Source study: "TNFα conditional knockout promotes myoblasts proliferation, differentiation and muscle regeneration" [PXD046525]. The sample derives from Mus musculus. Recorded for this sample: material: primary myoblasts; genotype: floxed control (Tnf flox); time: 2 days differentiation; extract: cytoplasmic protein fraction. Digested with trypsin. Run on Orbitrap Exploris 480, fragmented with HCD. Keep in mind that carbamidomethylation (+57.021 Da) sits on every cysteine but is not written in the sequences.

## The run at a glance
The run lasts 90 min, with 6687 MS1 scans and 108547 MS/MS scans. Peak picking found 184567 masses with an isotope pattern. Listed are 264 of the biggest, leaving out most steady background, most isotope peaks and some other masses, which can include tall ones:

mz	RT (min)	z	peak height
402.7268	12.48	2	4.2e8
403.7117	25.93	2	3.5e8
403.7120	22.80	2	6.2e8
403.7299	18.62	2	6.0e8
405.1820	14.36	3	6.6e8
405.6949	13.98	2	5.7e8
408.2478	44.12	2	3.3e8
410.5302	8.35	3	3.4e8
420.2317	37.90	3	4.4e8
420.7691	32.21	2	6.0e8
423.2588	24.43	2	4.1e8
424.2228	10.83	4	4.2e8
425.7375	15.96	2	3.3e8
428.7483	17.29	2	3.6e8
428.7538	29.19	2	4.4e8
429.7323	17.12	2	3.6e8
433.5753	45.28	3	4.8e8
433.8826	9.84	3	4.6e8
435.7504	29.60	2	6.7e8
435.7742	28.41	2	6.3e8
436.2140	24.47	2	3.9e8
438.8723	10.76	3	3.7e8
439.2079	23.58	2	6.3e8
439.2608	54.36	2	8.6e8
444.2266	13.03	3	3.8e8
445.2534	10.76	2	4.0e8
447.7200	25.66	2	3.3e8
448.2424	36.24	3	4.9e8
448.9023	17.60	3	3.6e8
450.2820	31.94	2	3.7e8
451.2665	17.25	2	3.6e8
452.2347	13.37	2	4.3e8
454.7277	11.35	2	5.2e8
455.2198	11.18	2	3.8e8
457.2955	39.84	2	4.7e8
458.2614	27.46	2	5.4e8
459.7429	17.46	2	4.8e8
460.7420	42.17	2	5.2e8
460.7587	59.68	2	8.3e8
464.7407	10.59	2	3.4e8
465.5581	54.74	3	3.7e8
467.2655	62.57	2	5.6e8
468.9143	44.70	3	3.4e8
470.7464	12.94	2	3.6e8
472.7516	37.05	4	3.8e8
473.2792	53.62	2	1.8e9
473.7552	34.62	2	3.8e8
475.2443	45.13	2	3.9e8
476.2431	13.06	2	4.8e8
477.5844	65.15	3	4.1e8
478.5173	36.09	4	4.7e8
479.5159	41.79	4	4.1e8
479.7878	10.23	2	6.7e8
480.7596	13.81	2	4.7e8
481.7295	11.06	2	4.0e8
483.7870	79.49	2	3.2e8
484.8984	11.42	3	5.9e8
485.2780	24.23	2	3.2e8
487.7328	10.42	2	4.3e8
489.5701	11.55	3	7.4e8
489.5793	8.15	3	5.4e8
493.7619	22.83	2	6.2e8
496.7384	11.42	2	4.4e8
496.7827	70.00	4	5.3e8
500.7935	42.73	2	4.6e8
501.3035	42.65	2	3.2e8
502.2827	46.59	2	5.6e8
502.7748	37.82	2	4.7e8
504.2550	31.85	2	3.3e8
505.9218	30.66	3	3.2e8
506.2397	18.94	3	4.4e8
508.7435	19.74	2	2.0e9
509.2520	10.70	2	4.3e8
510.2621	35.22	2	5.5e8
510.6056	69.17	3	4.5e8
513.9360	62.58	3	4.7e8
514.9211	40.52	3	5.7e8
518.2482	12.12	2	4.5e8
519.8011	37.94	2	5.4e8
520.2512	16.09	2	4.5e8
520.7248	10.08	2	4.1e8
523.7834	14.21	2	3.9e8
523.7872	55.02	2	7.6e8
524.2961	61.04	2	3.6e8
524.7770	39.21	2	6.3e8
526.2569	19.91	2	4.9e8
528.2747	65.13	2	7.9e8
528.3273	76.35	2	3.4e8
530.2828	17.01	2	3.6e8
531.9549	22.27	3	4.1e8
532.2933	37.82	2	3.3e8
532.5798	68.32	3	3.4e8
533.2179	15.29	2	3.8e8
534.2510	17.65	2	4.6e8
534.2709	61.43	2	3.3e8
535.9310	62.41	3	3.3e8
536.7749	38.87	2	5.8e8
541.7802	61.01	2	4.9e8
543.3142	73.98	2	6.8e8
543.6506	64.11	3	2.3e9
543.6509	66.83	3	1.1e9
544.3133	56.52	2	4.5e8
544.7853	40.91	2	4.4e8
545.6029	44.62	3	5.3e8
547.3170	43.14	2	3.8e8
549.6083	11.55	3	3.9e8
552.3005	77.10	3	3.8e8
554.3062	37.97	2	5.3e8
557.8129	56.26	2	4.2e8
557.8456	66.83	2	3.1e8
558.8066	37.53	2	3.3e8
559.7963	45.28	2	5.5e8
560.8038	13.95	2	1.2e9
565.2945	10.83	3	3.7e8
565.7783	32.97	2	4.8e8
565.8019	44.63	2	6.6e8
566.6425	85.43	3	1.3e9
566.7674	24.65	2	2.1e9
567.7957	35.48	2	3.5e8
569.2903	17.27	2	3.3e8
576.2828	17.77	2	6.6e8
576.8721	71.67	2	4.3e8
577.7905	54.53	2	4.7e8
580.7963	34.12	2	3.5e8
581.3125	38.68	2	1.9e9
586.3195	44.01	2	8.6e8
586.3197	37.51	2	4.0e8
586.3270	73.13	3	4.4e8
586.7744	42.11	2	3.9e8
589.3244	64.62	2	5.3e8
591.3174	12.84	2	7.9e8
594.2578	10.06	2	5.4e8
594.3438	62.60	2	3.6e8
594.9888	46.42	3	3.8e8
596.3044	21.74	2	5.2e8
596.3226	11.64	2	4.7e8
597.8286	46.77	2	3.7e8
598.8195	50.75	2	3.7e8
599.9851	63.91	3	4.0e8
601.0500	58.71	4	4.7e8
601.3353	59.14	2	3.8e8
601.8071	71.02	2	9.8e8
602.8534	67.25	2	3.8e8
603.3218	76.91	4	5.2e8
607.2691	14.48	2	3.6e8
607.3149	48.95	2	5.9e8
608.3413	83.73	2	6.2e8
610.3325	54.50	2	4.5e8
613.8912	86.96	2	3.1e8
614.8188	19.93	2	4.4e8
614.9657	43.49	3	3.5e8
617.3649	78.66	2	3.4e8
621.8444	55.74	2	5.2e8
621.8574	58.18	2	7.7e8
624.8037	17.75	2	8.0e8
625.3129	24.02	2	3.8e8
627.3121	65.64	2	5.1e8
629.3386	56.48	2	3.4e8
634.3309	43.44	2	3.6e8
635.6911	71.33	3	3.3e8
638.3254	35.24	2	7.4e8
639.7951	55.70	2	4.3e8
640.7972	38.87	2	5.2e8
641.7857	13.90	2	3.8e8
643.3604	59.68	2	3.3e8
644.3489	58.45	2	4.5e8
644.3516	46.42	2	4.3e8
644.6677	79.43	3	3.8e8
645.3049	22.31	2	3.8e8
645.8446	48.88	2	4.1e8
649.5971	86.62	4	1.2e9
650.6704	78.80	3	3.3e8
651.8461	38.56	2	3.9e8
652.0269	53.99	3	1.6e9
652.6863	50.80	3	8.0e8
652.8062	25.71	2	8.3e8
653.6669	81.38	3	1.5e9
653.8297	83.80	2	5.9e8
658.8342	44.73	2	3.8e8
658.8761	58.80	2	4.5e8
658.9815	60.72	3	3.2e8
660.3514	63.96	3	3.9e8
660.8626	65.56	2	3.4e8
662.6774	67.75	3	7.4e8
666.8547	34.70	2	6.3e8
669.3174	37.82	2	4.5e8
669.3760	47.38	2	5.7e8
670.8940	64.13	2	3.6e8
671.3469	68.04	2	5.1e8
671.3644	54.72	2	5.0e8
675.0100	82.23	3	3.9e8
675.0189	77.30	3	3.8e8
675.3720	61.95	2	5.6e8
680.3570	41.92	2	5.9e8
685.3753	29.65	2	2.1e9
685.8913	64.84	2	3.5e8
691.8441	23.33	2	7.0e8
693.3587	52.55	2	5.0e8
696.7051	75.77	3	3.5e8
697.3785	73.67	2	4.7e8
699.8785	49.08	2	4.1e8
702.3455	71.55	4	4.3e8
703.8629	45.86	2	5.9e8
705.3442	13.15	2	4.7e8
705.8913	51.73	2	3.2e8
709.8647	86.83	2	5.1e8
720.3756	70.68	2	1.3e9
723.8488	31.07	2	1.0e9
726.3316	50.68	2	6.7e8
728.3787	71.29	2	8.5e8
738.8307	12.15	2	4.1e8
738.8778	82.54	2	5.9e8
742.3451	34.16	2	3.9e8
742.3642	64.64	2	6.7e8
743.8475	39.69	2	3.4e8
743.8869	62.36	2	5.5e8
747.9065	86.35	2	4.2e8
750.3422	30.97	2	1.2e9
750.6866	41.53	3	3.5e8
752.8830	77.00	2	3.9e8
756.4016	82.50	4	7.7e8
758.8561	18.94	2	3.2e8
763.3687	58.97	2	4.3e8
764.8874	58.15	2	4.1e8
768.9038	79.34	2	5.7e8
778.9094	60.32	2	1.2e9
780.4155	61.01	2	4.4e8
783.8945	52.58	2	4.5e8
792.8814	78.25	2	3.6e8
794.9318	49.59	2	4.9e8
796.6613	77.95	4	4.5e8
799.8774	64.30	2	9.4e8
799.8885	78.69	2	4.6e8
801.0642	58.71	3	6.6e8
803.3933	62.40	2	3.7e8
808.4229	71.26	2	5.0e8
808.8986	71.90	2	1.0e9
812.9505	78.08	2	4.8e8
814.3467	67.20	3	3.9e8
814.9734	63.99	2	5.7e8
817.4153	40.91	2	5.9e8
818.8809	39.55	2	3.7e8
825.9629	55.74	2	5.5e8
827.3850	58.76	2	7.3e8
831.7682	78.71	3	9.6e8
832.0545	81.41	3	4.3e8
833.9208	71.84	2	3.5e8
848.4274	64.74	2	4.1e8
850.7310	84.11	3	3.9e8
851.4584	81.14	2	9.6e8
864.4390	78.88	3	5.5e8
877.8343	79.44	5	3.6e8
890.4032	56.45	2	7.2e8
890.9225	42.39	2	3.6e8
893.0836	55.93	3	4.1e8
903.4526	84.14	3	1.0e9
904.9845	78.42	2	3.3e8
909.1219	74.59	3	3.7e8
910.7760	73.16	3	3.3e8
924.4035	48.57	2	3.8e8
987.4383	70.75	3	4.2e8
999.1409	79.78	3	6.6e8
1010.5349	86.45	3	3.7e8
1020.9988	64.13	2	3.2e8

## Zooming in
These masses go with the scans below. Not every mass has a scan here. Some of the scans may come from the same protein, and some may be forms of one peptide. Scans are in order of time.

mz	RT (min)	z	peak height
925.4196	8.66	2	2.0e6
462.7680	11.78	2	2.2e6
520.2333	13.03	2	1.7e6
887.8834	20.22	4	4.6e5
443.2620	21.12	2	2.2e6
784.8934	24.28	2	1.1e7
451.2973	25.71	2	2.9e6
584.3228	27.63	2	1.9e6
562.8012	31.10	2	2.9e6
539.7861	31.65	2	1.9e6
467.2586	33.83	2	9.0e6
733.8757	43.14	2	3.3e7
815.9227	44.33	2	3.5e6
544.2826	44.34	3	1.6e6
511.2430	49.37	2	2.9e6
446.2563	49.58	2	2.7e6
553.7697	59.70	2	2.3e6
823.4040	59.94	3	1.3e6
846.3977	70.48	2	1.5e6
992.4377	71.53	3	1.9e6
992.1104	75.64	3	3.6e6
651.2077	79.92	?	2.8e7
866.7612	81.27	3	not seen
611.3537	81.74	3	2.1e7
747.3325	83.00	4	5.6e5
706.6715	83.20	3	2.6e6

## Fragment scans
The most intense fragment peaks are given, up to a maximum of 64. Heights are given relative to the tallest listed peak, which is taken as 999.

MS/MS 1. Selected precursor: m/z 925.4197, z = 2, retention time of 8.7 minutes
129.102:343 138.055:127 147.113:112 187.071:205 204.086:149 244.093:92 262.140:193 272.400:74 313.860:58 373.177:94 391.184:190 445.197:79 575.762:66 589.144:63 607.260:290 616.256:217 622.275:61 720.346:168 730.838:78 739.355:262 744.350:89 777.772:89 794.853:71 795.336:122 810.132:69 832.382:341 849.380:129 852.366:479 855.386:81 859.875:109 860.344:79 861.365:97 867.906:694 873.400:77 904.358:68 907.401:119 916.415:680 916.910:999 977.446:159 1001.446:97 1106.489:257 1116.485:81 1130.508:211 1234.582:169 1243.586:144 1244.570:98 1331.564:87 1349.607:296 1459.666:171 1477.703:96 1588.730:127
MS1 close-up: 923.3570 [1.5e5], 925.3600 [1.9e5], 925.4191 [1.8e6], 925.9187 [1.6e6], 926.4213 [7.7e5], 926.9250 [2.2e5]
Peptide candidates:
1. DAGEKDKEQELSEEDK 99%
From: 26S proteasome non-ATPase regulatory subunit 2 (Psmd2, Q8VDM4)
Fragment matches:
prec-NH3++ 916.910
y15++ 867.906
prec-H2O++ 916.415
b15++ 852.366
y1-H2O 129.102
y14++ 832.382
y11 1349.607
y5 607.260
y12++ 739.355
y9 1106.489
b6 616.256
b10 1130.508
b2 187.071
y2 262.140
y3 391.184
b13 1459.666
y10 1234.582
y6 720.346
y8 977.446
b11 1243.586
y7 849.380
y13-H2O 1588.730
y1 147.113
b9 1001.446
y12 1477.703
y3-H2O 373.177
b3 244.093
b7 744.350
b8-H2O 855.386
y12-NH3++ 730.838
b8 873.400
b14++ 794.853

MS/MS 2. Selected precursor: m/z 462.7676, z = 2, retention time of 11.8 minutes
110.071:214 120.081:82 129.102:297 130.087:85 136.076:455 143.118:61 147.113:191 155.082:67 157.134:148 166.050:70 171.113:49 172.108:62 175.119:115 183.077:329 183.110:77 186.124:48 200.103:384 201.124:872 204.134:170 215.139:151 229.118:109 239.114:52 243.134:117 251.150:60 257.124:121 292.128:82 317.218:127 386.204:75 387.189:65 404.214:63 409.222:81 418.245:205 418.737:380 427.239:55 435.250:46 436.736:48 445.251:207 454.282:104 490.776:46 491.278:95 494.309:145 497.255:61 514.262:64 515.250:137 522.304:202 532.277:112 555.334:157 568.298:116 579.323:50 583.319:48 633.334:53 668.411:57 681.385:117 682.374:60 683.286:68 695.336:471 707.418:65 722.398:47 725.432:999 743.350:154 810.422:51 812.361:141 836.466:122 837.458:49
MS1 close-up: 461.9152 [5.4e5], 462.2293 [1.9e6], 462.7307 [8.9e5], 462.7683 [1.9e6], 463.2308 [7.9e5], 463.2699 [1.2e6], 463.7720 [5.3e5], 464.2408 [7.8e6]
Peptide candidates:
1. AQGLTHLGK 99%
From: 26S proteasome non-ATPase regulatory subunit 2 (Psmd2, Q8VDM4)
Fragment matches:
y7 725.432
b2 200.103
y8-NH3++ 418.737
b2-NH3 183.077
y1-H2O 129.102
imm(H) 110.071
y8-H2O++ 418.245
y1 147.113
y2 204.134
y5 555.334
y3 317.218
y8-NH3 836.466
b3 257.124
y4 454.282
y1-NH3 130.087
internal-GLTH 409.222
y7-H2O 707.418
a2 172.108
y6 668.411
b3-H2O 239.114
y2-H2O 186.124

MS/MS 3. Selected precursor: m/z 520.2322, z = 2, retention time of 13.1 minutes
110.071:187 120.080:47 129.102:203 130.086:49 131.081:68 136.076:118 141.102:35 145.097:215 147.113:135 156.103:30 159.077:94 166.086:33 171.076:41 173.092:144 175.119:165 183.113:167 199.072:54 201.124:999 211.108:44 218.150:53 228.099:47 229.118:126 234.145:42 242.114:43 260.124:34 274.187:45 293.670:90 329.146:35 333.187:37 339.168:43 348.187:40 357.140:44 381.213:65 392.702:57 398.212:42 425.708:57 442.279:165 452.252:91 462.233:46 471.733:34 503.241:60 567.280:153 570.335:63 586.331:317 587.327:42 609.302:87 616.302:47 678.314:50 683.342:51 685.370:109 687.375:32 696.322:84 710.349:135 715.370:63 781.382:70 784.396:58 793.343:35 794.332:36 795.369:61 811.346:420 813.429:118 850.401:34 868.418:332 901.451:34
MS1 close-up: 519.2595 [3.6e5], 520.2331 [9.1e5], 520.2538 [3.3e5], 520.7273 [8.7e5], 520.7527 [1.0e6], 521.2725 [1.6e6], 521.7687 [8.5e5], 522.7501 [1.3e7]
Peptide candidates:
1. DIDEN[+0.9840]AYAK 99%
From: 26S proteasome non-ATPase regulatory subunit 2 (Psmd2, Q8VDM4)
Fragment matches:
a2 201.124
y7 811.346
y1-H2O 129.102
y5 567.280
y1 147.113
b2 229.118
imm(Y) 136.076
y4 452.252
y6 696.322
y3 381.213
y2 218.150
y6-H2O 678.314
y1-NH3 130.086
b2-H2O 211.108
y7-H2O 793.343

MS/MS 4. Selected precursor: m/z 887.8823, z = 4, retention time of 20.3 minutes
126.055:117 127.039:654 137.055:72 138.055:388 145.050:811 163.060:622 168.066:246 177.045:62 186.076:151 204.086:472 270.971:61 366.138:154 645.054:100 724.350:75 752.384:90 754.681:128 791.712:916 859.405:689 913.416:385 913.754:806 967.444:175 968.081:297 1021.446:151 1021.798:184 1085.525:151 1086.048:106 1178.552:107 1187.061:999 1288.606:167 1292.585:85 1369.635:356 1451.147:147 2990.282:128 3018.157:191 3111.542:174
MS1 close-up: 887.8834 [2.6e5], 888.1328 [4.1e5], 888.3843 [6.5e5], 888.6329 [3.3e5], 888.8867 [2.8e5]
Peptide candidates: unknown

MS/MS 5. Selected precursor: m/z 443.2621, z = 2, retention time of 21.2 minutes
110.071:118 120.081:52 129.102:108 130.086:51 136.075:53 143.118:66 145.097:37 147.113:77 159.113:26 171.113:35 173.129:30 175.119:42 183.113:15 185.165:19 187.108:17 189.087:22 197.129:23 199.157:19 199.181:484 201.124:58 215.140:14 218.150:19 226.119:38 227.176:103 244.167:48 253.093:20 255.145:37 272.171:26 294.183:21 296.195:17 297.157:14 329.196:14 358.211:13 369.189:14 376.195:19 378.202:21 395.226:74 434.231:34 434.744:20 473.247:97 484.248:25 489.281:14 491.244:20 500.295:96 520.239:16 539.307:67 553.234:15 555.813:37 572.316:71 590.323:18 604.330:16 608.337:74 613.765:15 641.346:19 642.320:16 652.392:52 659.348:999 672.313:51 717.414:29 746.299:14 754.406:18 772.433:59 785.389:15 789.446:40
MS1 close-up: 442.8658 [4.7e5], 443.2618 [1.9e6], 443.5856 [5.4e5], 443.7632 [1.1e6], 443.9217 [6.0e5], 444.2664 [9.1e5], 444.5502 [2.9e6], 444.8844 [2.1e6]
Peptide candidates:
1. LISVSNPR 99%
From: 26S proteasome non-ATPase regulatory subunit 2 (Psmd2, Q8VDM4)
Fragment matches:
y6 659.348
a2 199.181
b2 227.176
y4 473.247
y5 572.316
y7 772.433
internal-IS 201.124
y1 175.119
y2-NH3 255.145
internal-IS-CO 173.129
y2 272.171
internal-SV-CO 159.113
prec-NH3++ 434.744
internal-SV 187.108
b3-H2O 296.195
y6-NH3 642.320
internal-IS-H2O 183.113
y3-NH3 369.189

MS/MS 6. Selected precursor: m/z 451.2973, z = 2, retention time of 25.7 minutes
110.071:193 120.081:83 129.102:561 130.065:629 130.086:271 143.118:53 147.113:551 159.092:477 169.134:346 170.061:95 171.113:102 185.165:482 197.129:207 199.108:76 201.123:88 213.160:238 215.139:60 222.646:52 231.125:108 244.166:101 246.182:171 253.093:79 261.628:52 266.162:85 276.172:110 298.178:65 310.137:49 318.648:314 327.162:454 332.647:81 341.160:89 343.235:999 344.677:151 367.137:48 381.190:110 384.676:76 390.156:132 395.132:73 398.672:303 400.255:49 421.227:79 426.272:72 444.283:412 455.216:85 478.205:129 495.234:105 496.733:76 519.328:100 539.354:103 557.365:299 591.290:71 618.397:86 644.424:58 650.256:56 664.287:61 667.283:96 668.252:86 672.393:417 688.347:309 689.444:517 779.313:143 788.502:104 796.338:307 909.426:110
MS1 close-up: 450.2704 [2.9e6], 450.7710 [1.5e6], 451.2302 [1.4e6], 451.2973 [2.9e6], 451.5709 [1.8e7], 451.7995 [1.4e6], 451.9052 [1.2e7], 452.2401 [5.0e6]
Peptide candidates:
1. IVAVFKPK 99%
From: Phosphatidylinositol 4-kinase type 2-alpha (Pi4k2a, Q2TBE6)
Fragment matches:
y1-H2O 129.102
y1 147.113
a2 185.165
y1-NH3 130.086
b2 213.160
y7 788.502
y2 244.166
y4 519.328
y5 618.397
imm(F) 120.081
Looks chimeric with: KHDNWDLTPVK, 3+, precursor 451.57. Ions: y2 246.182, b2 266.162, y3 343.235, b3 381.190, y4 444.283, b4 495.234, y5 557.365, y6 672.393, b6 796.338, b7 909.426

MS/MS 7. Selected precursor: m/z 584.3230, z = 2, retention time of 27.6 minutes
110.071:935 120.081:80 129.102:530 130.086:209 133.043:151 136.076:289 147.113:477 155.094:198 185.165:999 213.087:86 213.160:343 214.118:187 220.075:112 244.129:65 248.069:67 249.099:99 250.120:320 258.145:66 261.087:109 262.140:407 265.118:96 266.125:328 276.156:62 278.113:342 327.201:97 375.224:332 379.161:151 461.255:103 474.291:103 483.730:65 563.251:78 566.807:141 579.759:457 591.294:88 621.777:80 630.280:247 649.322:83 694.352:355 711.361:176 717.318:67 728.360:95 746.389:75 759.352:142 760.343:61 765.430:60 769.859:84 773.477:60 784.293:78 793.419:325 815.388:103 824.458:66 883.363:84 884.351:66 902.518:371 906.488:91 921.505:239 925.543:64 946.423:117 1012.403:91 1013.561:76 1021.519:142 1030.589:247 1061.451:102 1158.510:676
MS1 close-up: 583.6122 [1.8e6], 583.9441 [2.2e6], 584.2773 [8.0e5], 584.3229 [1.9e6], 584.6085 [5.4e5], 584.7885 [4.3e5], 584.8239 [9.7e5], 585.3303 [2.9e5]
Peptide candidates:
1. HQESVLVLDK 99%
From: Exostosin-2 (Ext2, P70428)
Fragment matches:
imm(H) 110.071
y1-H2O 129.102
y1 147.113
y2 262.140
y8 902.518
b6 694.352
y3 375.224
b2 266.125
b7 793.419
y1-NH3 130.086
y4 474.291
b2-NH3 249.099
y2-H2O 244.129
a7 765.430
y7 773.477
Looks chimeric with: IVNYTPDMSHSEVEK, 3+, precursor 583.61. Ions: b2 213.160, y2 276.156, b3 327.201, y5 591.294, y6 728.360, y7 815.388, y8 946.423, y9 1061.451, y10 1158.510

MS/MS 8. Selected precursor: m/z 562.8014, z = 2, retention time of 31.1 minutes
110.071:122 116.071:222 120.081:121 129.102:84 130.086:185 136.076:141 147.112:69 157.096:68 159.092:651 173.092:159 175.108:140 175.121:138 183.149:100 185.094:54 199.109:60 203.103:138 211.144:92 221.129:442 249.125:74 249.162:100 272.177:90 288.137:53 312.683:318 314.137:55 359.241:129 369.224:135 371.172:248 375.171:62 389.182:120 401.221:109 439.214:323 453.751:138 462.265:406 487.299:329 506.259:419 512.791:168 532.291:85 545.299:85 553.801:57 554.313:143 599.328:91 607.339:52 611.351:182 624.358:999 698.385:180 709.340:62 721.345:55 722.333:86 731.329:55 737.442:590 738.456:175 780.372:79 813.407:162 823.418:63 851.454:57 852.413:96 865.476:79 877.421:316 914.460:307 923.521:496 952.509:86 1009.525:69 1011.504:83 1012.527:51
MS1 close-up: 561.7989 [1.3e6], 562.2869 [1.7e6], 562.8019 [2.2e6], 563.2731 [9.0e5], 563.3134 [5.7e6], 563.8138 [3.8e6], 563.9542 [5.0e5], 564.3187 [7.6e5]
Peptide candidates:
1. LPTDSPIPER 98%
From: Exostosin-2 (Ext2, P70428)
Fragment matches:
y9++ 506.259
y8 914.460
y5 611.351
y6 698.385
y7 813.407
y1 175.121
a2 183.149
b2 211.144
y9 1011.504
prec-H2O++ 553.801

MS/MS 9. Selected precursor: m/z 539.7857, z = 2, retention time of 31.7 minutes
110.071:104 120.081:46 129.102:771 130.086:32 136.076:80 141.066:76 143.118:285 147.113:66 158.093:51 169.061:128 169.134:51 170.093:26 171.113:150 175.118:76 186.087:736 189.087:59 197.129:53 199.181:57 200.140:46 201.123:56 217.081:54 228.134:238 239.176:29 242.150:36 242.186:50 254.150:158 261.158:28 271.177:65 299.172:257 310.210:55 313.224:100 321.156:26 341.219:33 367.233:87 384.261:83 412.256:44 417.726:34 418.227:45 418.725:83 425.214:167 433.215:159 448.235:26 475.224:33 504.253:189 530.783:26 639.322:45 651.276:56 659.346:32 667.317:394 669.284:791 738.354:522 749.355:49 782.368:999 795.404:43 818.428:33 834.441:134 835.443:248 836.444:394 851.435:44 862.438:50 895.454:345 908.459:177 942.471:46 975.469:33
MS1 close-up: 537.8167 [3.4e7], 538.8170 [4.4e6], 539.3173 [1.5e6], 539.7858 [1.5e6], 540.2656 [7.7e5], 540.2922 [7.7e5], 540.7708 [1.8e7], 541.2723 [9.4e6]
Peptide candidates:
1. GLGLAYAGSNR 99%
From: 26S proteasome non-ATPase regulatory subunit 2 (Psmd2, Q8VDM4)
Fragment matches:
y7 738.354
y6 667.317
a2 143.118
b3 228.134
y5 504.253
y9 908.459
y4 433.215
b2 171.113
a4 313.224
a5 384.261
imm(Y) 136.076
y1 175.118
y1-NH3 158.093
a3 200.140
y8 851.435
b5 412.256
internal-GLA 242.150
b4 341.219
prec-H2O++ 530.783

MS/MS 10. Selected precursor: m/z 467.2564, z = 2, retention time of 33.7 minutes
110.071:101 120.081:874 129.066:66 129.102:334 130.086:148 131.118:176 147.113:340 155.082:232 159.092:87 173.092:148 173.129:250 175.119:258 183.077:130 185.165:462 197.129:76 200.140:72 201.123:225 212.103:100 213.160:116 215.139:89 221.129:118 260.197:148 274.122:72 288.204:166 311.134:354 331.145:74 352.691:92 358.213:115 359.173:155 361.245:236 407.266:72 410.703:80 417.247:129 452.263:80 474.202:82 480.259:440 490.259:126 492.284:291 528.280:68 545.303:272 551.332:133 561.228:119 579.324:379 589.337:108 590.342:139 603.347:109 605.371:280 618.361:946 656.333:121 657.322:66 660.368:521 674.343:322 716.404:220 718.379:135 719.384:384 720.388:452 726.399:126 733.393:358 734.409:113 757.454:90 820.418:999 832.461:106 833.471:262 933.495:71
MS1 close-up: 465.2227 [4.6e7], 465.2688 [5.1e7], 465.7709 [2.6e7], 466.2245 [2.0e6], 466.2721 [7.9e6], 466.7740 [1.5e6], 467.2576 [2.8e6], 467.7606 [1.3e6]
Peptide candidates:
1. ISDPNFIK 99%
From: Phosphatidylinositol 4-kinase type 2-alpha (Pi4k2a, Q2TBE6)
Fragment matches:
y7 820.418
y5 618.361
imm(F) 120.081
y6 733.393
y1 147.113
y1-H2O 129.102
a2 173.129
b2 201.123
internal-PNF 359.173
y1-NH3 130.086
y2 260.197
y3 407.266
Looks chimeric with: RPPEVFEQEIR, 3+, precursor 467.25. Ions: y1 175.119, y2 288.204, y3 417.247, b4 480.259, y4 545.303, b5 579.324, y5 674.343, b6 726.399

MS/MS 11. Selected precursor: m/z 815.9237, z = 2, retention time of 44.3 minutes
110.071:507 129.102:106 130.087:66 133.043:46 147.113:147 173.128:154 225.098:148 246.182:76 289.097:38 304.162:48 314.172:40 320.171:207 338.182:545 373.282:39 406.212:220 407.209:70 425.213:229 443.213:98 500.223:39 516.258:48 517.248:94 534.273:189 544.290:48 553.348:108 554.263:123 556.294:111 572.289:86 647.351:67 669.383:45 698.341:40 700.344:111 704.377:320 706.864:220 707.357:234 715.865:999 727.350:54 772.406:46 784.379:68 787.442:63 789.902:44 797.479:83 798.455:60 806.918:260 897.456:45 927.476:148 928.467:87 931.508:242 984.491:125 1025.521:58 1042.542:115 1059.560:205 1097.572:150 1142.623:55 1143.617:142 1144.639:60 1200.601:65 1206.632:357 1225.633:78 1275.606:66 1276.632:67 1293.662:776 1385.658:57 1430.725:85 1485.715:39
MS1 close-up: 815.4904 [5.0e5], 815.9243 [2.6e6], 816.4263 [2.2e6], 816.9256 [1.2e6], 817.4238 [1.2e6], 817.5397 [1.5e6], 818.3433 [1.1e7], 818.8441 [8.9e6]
Peptide candidates:
1. SIHSFQNLGIQCVK 99%
From: Transcription factor p65 (Rela, Q04207)
Fragment matches:
y12++ 715.865
y11 1293.662
b3 338.182
imm(H) 110.071
y10 1206.632
y6 704.377
prec-H2O++ 806.918
y8 931.508
y12-NH3++ 707.357
b4 425.213
y12-H2O++ 706.864
y3 406.212
b3-H2O 320.171
y9 1059.560
y4 534.273
a2 173.128
b10 1097.572
b8 927.476
internal-HS 225.098
y1 147.113
b9 984.491
y9-NH3 1042.542
b6 700.344
y1-H2O 129.102
y4-NH3 517.248
b5 572.289
y12 1430.725
b11 1225.633
y2 246.182
b4-H2O 407.209
y11-NH3 1276.632
y5 647.351
y1-NH3 130.087
b12 1385.658
y4-H2O 516.258
a5 544.290
imm(C(cam)) 133.043
y13++ 772.406
internal-HSFQ 500.223
internal-QC 289.097

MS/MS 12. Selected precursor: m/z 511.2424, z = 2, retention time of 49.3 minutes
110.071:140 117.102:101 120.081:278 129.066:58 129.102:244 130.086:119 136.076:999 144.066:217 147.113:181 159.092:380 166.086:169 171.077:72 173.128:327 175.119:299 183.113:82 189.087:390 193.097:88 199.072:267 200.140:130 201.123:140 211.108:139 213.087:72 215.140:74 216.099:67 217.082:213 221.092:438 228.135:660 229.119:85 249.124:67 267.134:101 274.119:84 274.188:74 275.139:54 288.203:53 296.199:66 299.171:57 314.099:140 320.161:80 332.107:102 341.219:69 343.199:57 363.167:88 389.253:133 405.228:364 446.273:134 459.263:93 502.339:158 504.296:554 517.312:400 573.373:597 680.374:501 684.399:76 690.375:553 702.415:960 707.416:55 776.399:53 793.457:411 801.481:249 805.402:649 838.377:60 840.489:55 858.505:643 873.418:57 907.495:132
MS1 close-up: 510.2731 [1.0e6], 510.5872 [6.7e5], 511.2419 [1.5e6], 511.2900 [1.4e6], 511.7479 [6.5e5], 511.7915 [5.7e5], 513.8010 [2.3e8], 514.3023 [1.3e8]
Peptide candidates:
1. DTDWVMVR 99%
From: Phosphatidylinositol 4-kinase type 2-alpha (Pi4k2a, Q2TBE6)
Fragment matches:
y6 805.402
y4 504.296
y5 690.375
a2 189.087
imm(W) 159.092
y3 405.228
y1 175.119
b2-H2O 199.072
b2 217.082
b3-H2O 314.099
b3 332.107
y2 274.188
Looks chimeric with: YGVEALTLR, 2+, precursor 511.29. Ions: b2 221.092, y2 288.203, b3 320.161, y3 389.253, y5 573.373, y6 702.415, y7 801.481, y8 858.505

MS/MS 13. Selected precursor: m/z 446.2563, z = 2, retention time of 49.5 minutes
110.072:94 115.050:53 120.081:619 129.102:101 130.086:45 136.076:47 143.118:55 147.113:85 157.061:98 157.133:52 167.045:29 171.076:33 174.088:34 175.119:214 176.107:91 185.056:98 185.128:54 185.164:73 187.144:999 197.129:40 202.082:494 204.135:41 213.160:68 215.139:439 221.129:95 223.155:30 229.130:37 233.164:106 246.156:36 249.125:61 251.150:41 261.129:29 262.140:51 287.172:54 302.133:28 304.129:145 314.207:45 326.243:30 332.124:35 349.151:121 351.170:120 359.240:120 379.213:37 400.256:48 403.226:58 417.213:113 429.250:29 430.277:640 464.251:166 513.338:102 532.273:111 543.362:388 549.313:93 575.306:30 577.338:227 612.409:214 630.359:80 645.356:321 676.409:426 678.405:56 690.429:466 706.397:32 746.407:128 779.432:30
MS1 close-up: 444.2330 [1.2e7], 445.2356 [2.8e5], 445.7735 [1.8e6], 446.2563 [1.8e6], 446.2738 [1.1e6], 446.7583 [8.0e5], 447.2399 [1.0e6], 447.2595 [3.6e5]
Peptide candidates:
1. SNFLALAR 99%
From: 26S proteasome non-ATPase regulatory subunit 2 (Psmd2, Q8VDM4)
Fragment matches:
y4 430.277
imm(F) 120.081
b2 202.082
y6 690.429
y5 543.362
y1 175.119
b3 349.151
y3 359.240
b2-NH3 185.056
y2-NH3 229.130
y2 246.156
b3-NH3 332.124
a2 174.088

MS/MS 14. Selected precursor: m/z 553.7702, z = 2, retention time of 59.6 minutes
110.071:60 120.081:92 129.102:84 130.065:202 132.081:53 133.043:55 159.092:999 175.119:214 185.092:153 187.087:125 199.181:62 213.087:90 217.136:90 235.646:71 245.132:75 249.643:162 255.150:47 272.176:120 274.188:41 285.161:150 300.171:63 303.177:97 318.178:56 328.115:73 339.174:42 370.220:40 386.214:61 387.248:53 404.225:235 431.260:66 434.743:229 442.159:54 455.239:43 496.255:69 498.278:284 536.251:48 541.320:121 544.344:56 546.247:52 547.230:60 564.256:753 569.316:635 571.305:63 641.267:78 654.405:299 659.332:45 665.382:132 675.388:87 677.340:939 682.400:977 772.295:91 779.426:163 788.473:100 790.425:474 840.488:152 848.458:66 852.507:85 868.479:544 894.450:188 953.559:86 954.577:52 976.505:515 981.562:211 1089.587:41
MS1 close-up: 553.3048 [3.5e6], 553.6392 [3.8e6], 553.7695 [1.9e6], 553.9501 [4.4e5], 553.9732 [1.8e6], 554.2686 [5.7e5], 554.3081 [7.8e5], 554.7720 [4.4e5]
Peptide candidates:
1. DPN[+0.9840]NLFMVR 90%
From: 26S proteasome non-ATPase regulatory subunit 2 (Psmd2, Q8VDM4)
Fragment matches:
y1 175.119
y7 894.450
y6 779.426
a2 185.092
y5 665.382
imm(F) 120.081
b2 213.087
b3 328.115
y8++ 496.255
b4 442.159
y2 274.188

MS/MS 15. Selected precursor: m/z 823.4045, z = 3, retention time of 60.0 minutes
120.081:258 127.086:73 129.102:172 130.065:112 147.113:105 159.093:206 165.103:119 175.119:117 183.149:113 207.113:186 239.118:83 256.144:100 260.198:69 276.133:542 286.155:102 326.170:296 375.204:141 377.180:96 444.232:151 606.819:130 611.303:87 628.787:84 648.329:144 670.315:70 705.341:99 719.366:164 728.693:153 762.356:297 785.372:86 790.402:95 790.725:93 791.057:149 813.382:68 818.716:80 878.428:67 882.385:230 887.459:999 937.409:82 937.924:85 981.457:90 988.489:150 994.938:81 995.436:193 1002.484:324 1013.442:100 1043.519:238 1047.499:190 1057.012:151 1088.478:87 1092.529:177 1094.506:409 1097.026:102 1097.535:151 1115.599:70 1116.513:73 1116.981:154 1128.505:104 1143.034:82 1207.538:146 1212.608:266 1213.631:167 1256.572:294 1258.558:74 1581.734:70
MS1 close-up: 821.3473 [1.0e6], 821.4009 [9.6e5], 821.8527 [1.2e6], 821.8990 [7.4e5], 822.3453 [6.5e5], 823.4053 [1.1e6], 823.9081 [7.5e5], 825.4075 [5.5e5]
Peptide candidates:
1. FQVPTAHSEMQPLDPAAASISDR 99%
From: 2310028H24Rik protein (Fam219a, A2ANP1)
Fragment matches:
y9 887.459
b2 276.133
y10 1002.484
internal-PLD 326.170
b11 1256.572
y12 1212.608
imm(F) 120.081
y20++ 1047.499
y7 719.366
y21++ 13C 1097.535
y9++ 444.232
y6 648.329
b3 375.204
y12++ 606.819
y1 175.119
b10 1128.505
y21++ 1097.026
y3 377.180
y8 790.402
b19-NH3++ 981.457
b18-NH3++ 937.924
b11++ 628.787
b14 1581.734

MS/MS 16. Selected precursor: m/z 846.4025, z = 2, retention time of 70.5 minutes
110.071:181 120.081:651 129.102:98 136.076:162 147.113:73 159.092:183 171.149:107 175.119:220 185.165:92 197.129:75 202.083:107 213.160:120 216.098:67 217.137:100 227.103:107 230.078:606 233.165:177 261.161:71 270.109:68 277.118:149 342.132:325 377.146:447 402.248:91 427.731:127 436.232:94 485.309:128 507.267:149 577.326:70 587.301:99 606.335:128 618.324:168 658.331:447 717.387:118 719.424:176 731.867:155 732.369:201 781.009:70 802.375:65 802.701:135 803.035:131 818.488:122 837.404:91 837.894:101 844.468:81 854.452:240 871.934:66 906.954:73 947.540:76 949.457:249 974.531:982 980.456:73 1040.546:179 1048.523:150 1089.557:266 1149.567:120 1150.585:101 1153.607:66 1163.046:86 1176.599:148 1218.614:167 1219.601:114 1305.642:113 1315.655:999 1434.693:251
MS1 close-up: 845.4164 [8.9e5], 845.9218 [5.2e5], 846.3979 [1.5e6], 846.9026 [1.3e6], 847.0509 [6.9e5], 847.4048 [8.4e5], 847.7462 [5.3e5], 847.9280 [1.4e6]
Peptide candidates:
1. NDFPEDPEFEVVVR 90%
From: Phosphatidylinositol 4-kinase type 2-alpha (Pi4k2a, Q2TBE6)
Fragment matches:
y11 1315.655
y8 974.531
imm(F) 120.081
b2 230.078
b3 377.146
y11++ 658.331
internal-PED 342.132
y9 1089.557
y1 175.119
y12++ 13C 732.369
y12++ 731.867
internal-EF 277.118
a2 202.083
internal-PE 227.103
prec-NH3++ 837.894

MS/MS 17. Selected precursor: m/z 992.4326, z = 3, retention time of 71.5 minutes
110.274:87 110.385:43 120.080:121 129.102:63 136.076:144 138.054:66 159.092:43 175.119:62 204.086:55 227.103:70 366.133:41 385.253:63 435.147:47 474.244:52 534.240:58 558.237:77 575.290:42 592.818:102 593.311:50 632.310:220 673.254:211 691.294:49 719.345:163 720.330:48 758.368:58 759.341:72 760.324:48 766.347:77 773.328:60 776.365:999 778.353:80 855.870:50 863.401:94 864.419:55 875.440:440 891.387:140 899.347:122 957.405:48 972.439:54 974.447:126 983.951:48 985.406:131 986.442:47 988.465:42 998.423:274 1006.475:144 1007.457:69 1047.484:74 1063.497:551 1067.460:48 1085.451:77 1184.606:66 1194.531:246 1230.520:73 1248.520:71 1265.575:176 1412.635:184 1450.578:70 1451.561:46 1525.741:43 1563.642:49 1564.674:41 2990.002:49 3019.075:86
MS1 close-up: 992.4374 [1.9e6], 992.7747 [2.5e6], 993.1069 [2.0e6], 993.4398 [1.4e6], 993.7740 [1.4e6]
Peptide candidates:
1. FSHDADPEVSYN[+0.9840]SIFAMGMVGSGTNNAR 85%
From: 26S proteasome non-ATPase regulatory subunit 2 (Psmd2, Q8VDM4)
Fragment matches:
y8 776.365
y11 1063.497
y9 875.440
b9 998.423
y12 1194.531
y6 632.310
b6 673.254
y14 1412.635
y13 1265.575
y7 719.345
imm(Y) 136.076
y10 1006.475
b16++ 891.387
b18++ 985.406
b8 899.347
imm(F) 120.080
b5 558.237
b10 1085.451
b11-H2O 1230.520
y8-NH3 759.341
b11 1248.520
b13 1450.578
internal-PE 227.103
y1 175.119
b14-H2O++ 773.328
y4 474.244
b15++ 855.870
internal-PEVSYN[+0.9840] 691.294
b14 1563.642
prec-H2O+++ 986.442
y15 1525.741
y5 575.290
y10-H2O 988.465
internal-SYN[+0.9840] 366.133

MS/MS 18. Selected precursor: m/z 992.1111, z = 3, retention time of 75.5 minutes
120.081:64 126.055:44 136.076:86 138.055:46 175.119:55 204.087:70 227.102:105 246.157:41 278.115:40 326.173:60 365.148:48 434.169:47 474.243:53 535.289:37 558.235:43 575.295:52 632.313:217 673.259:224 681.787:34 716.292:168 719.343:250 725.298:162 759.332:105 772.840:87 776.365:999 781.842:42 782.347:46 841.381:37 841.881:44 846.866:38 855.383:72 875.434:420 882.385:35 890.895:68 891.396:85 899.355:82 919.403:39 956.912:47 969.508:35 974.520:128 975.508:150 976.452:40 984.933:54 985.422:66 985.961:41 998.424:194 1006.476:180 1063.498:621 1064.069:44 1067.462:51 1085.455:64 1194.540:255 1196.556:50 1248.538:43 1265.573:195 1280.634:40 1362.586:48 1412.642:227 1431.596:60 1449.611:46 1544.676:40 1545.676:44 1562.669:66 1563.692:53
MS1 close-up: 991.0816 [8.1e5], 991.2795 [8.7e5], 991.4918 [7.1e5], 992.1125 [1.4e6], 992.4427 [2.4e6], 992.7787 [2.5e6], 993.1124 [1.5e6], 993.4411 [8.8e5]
Against scan 17, the neutral mass is about 0.96 Da lighter. Recurring here: that scan's y7, y8, y9, y10, y11, y12, y13 and y14. Shifted by that mass, divided by the ion's charge: scan 17's b13 to 1449.611, b14 to 1562.669, b15++ to 855.383, b16++ to 890.895, b18++ to 984.933.
Peptide candidates:
1. FSHDADPEVSYNSIFAMGMVGSGTNNAR 99%
From: 26S proteasome non-ATPase regulatory subunit 2 (Psmd2, Q8VDM4)
Fragment matches:
y8 776.365
y11 1063.498
y9 875.434
y12 1194.540
y7 719.343
y14 1412.642
b6 673.259
y6 632.313
y13 1265.573
b9 998.424
y10 1006.476
b13-H2O++ 716.292
b13++ 725.298
internal-PE 227.102
y8-NH3 759.332
b14-H2O++ 772.840
imm(Y) 136.076
b16++ 13C 891.396
b8 899.355
b15++ 855.383
b16++ 890.895
b14 1562.669
imm(F) 120.081
b10 1085.455
b13-H2O 1431.596
internal-PEV 326.173
y1 175.119
b18++ 984.933
y4 474.243
y5 575.295
internal-SYN 365.148
b14++ 13C 782.347
b13 1449.611
b14-H2O 13C 1545.676
b5 558.235
b14++ 781.842
y2 246.157
internal-YN 278.115
b14-H2O 1544.676
b15-NH3++ 846.866
b16-NH3++ 882.385
b12++ 681.787

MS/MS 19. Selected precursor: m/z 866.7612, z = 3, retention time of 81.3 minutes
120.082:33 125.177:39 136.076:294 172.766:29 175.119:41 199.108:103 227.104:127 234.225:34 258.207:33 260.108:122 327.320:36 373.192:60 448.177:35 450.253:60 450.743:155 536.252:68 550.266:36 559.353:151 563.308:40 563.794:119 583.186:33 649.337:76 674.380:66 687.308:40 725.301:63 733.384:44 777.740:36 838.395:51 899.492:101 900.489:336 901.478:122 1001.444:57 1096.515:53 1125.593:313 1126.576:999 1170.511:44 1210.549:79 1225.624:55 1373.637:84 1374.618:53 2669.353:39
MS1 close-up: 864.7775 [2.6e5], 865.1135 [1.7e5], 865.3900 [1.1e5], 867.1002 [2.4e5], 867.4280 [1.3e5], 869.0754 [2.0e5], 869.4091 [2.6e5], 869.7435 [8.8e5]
Peptide candidates:
1. VCLYLTSCVNYVPEPEN[+0.9840]SALLR 99%
From: 26S proteasome non-ATPase regulatory subunit 2 (Psmd2, Q8VDM4)
Fragment matches:
y10 1126.576
y8 900.489
imm(Y) 136.076
y8++ 450.743
y5 559.353
internal-PE 227.104
b2 260.108
y10++ 563.794
internal-PE-CO 199.108
b11 1373.637
b10 1210.549
b5 649.337
b4 536.252
y6 674.380
b3 373.192
y11 1225.624
b9 1096.515
y1 175.119
internal-CLYL 550.266

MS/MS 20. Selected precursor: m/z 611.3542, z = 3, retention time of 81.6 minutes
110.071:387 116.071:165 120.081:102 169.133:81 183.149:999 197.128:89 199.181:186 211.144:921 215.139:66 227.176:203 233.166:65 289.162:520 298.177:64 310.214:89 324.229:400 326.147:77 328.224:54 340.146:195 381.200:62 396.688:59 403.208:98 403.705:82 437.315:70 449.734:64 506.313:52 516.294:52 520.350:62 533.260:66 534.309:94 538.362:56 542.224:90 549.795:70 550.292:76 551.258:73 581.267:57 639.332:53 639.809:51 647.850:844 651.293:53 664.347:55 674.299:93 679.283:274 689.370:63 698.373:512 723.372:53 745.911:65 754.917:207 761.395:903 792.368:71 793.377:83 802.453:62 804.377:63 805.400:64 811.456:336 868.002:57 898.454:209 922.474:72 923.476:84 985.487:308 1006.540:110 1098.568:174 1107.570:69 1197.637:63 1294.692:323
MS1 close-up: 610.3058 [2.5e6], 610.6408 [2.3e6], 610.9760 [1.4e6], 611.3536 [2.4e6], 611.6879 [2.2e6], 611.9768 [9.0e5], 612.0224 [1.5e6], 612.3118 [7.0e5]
Peptide candidates:
1. PLLLTPVLSHPIFDNR 99%
From: Transcription factor p65 (Rela, Q04207)
Fragment matches:
a2 183.149
b2 211.144
y6 761.395
y11++ 647.850
y2 289.162
y12++ 698.373
b3 324.229
imm(H) 110.071
y14++ 811.456
y11 1294.692
y8 985.487
y7 898.454
y13++ 754.917
internal-LL 227.176
internal-LL-CO 199.181
y9 1098.568
imm(F) 120.081
internal-PVL 310.214
internal-PV 197.128
internal-PV-CO 169.133
y4 551.258
b4 437.315
internal-LT 215.139
y13-H2O++ 745.911
y7++ 449.734
internal-TPV 298.177
y12-H2O++ 689.370
y10 1197.637
y14-H2O++ 802.453
b5-H2O 520.350
y6++ 381.200
y15++ 868.002
b5 538.362
y5 664.347
internal-LLT 328.224
y11-NH3++ 639.332

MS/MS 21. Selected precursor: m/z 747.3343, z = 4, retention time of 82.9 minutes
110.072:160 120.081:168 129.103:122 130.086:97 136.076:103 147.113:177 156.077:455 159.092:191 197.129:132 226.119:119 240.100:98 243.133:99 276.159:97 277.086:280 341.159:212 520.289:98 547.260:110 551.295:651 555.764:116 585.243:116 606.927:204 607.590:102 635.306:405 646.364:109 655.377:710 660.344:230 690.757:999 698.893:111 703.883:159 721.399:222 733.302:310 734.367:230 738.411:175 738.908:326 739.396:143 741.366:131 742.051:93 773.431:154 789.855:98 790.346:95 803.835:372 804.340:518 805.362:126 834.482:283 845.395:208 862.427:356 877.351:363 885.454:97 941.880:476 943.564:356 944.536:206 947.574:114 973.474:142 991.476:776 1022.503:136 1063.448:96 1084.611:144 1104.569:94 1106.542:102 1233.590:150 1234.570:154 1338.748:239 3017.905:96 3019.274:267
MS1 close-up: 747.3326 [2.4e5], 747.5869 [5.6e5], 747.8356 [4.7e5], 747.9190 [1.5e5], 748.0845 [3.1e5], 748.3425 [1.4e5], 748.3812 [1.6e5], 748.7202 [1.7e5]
Peptide candidates:
1. NMAHNAEHEACDLLM[+15.9949]EIEQVDMLEK 90%
From: 26S proteasome non-ATPase regulatory subunit 2 (Psmd2, Q8VDM4)
Fragment matches:
b12++ 690.757
y8 991.476
b14++ 13C 804.340
b16++ 941.880
y5 635.306
b14++ 803.835
b15++ 877.351
y7 862.427
y6 734.367
y7-NH3 845.395
y1 147.113
imm(H) 110.072
y10 1233.590
y8-H2O 973.474
y1-H2O 129.103
b15+++ 585.243
y4 520.289
y2 276.159
y1-NH3 130.086
y9 1104.569

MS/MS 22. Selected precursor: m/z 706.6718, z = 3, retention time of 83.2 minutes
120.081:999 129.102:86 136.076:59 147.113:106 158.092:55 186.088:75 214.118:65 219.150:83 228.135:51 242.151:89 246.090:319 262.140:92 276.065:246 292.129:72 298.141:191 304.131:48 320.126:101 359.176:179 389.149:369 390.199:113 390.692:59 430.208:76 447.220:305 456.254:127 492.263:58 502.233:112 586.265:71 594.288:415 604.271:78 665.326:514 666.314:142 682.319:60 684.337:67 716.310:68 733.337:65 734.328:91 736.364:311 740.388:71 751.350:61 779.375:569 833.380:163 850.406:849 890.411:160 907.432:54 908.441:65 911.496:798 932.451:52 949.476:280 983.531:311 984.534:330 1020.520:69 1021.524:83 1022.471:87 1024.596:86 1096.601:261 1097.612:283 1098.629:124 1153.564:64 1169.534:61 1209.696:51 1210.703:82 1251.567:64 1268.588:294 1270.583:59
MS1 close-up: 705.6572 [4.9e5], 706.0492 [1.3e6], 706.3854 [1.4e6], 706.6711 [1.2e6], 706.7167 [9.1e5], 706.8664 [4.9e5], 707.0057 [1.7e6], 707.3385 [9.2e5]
Peptide candidates:
1. MNLASSFVN[+0.9840]GFVNAAFGQDK 99%
From: 26S proteasome non-ATPase regulatory subunit 2 (Psmd2, Q8VDM4)
Fragment matches:
imm(F) 120.081
b8 850.406
y6 665.326
y5 594.288
b2 246.090
y7 736.364
y4 447.220
b12 1268.588
y9 949.476
b3 359.176
b8-NH3 833.380
y3 390.199
y1 147.113
internal-N[+0.9840]GF 320.126
y2 262.140
b7-NH3 734.328
b10 1022.471
y1-H2O 129.102
b6 604.271
b4 430.208
internal-NA 186.088
b6-H2O 586.265
y13++ 684.337
internal-VN 214.118
b7-H2O 733.337
b12-NH3 1251.567
y11 1153.564
b11 1169.534
b7 751.350
internal-NA-CO 158.092
y9-NH3 932.451
internal-NL 228.135

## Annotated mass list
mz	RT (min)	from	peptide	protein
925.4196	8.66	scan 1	DAGEKDKEQELSEEDK	Psmd2
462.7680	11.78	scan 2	AQGLTHLGK	Psmd2
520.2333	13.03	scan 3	DIDEN[+0.9840]AYAK	Psmd2
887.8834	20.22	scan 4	unknown	-
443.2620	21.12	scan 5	LISVSNPR	Psmd2
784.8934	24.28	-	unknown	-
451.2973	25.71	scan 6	IVAVFKPK	Pi4k2a
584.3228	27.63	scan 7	HQESVLVLDK	Ext2
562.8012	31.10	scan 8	LPTDSPIPER	Ext2
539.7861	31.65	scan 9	GLGLAYAGSNR	Psmd2
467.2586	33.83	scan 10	ISDPNFIK	Pi4k2a
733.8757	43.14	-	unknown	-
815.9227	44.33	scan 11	SIHSFQNLGIQCVK	Rela
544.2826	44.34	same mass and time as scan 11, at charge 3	SIHSFQNLGIQCVK	Rela
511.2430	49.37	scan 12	DTDWVMVR	Pi4k2a
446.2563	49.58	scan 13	SNFLALAR	Psmd2
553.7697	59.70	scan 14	DPN[+0.9840]NLFMVR	Psmd2
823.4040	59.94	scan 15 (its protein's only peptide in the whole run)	FQVPTAHSEMQPLDPAAASISDR	Fam219a (rests on one peptide)
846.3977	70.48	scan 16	NDFPEDPEFEVVVR	Pi4k2a
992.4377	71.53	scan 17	FSHDADPEVSYN[+0.9840]SIFAMGMVGSGTNNAR	Psmd2
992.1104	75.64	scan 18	FSHDADPEVSYNSIFAMGMVGSGTNNAR	Psmd2
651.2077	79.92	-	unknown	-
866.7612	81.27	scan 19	VCLYLTSCVNYVPEPEN[+0.9840]SALLR	Psmd2
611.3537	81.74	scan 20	PLLLTPVLSHPIFDNR	Rela
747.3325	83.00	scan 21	NMAHNAEHEACDLLM[+15.9949]EIEQVDMLEK	Psmd2
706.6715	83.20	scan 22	MNLASSFVN[+0.9840]GFVNAAFGQDK	Psmd2

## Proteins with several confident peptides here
- Scans 1, 2, 3, 5, 9, 13, 14, 17, 18, 19, 21 and 22: 11 peptides of 26S proteasome non-ATPase regulatory subunit 2 (Psmd2, Q8VDM4). These scans cover residues 35-50, 195-250, 328-335, 370-389, 484-494, 696-703, 713-740, 755-763 and 765-773 of its 908 residues.
- Scans 6, 10, 12 and 16: 4 peptides of Phosphatidylinositol 4-kinase type 2-alpha (Pi4k2a, Q2TBE6). These scans cover residues 102-115, 147-154, 329-336 and 388-395 of its 479 residues.
- Scans 7 and 8: 2 peptides of Exostosin-2 (Ext2, P70428). These scans cover residues 71-80 and 276-285 of its 718 residues.
- Scans 11 and 20: 2 peptides of Transcription factor p65 (Rela, Q04207). These scans cover residues 109-122 and 172-187 of its 549 residues.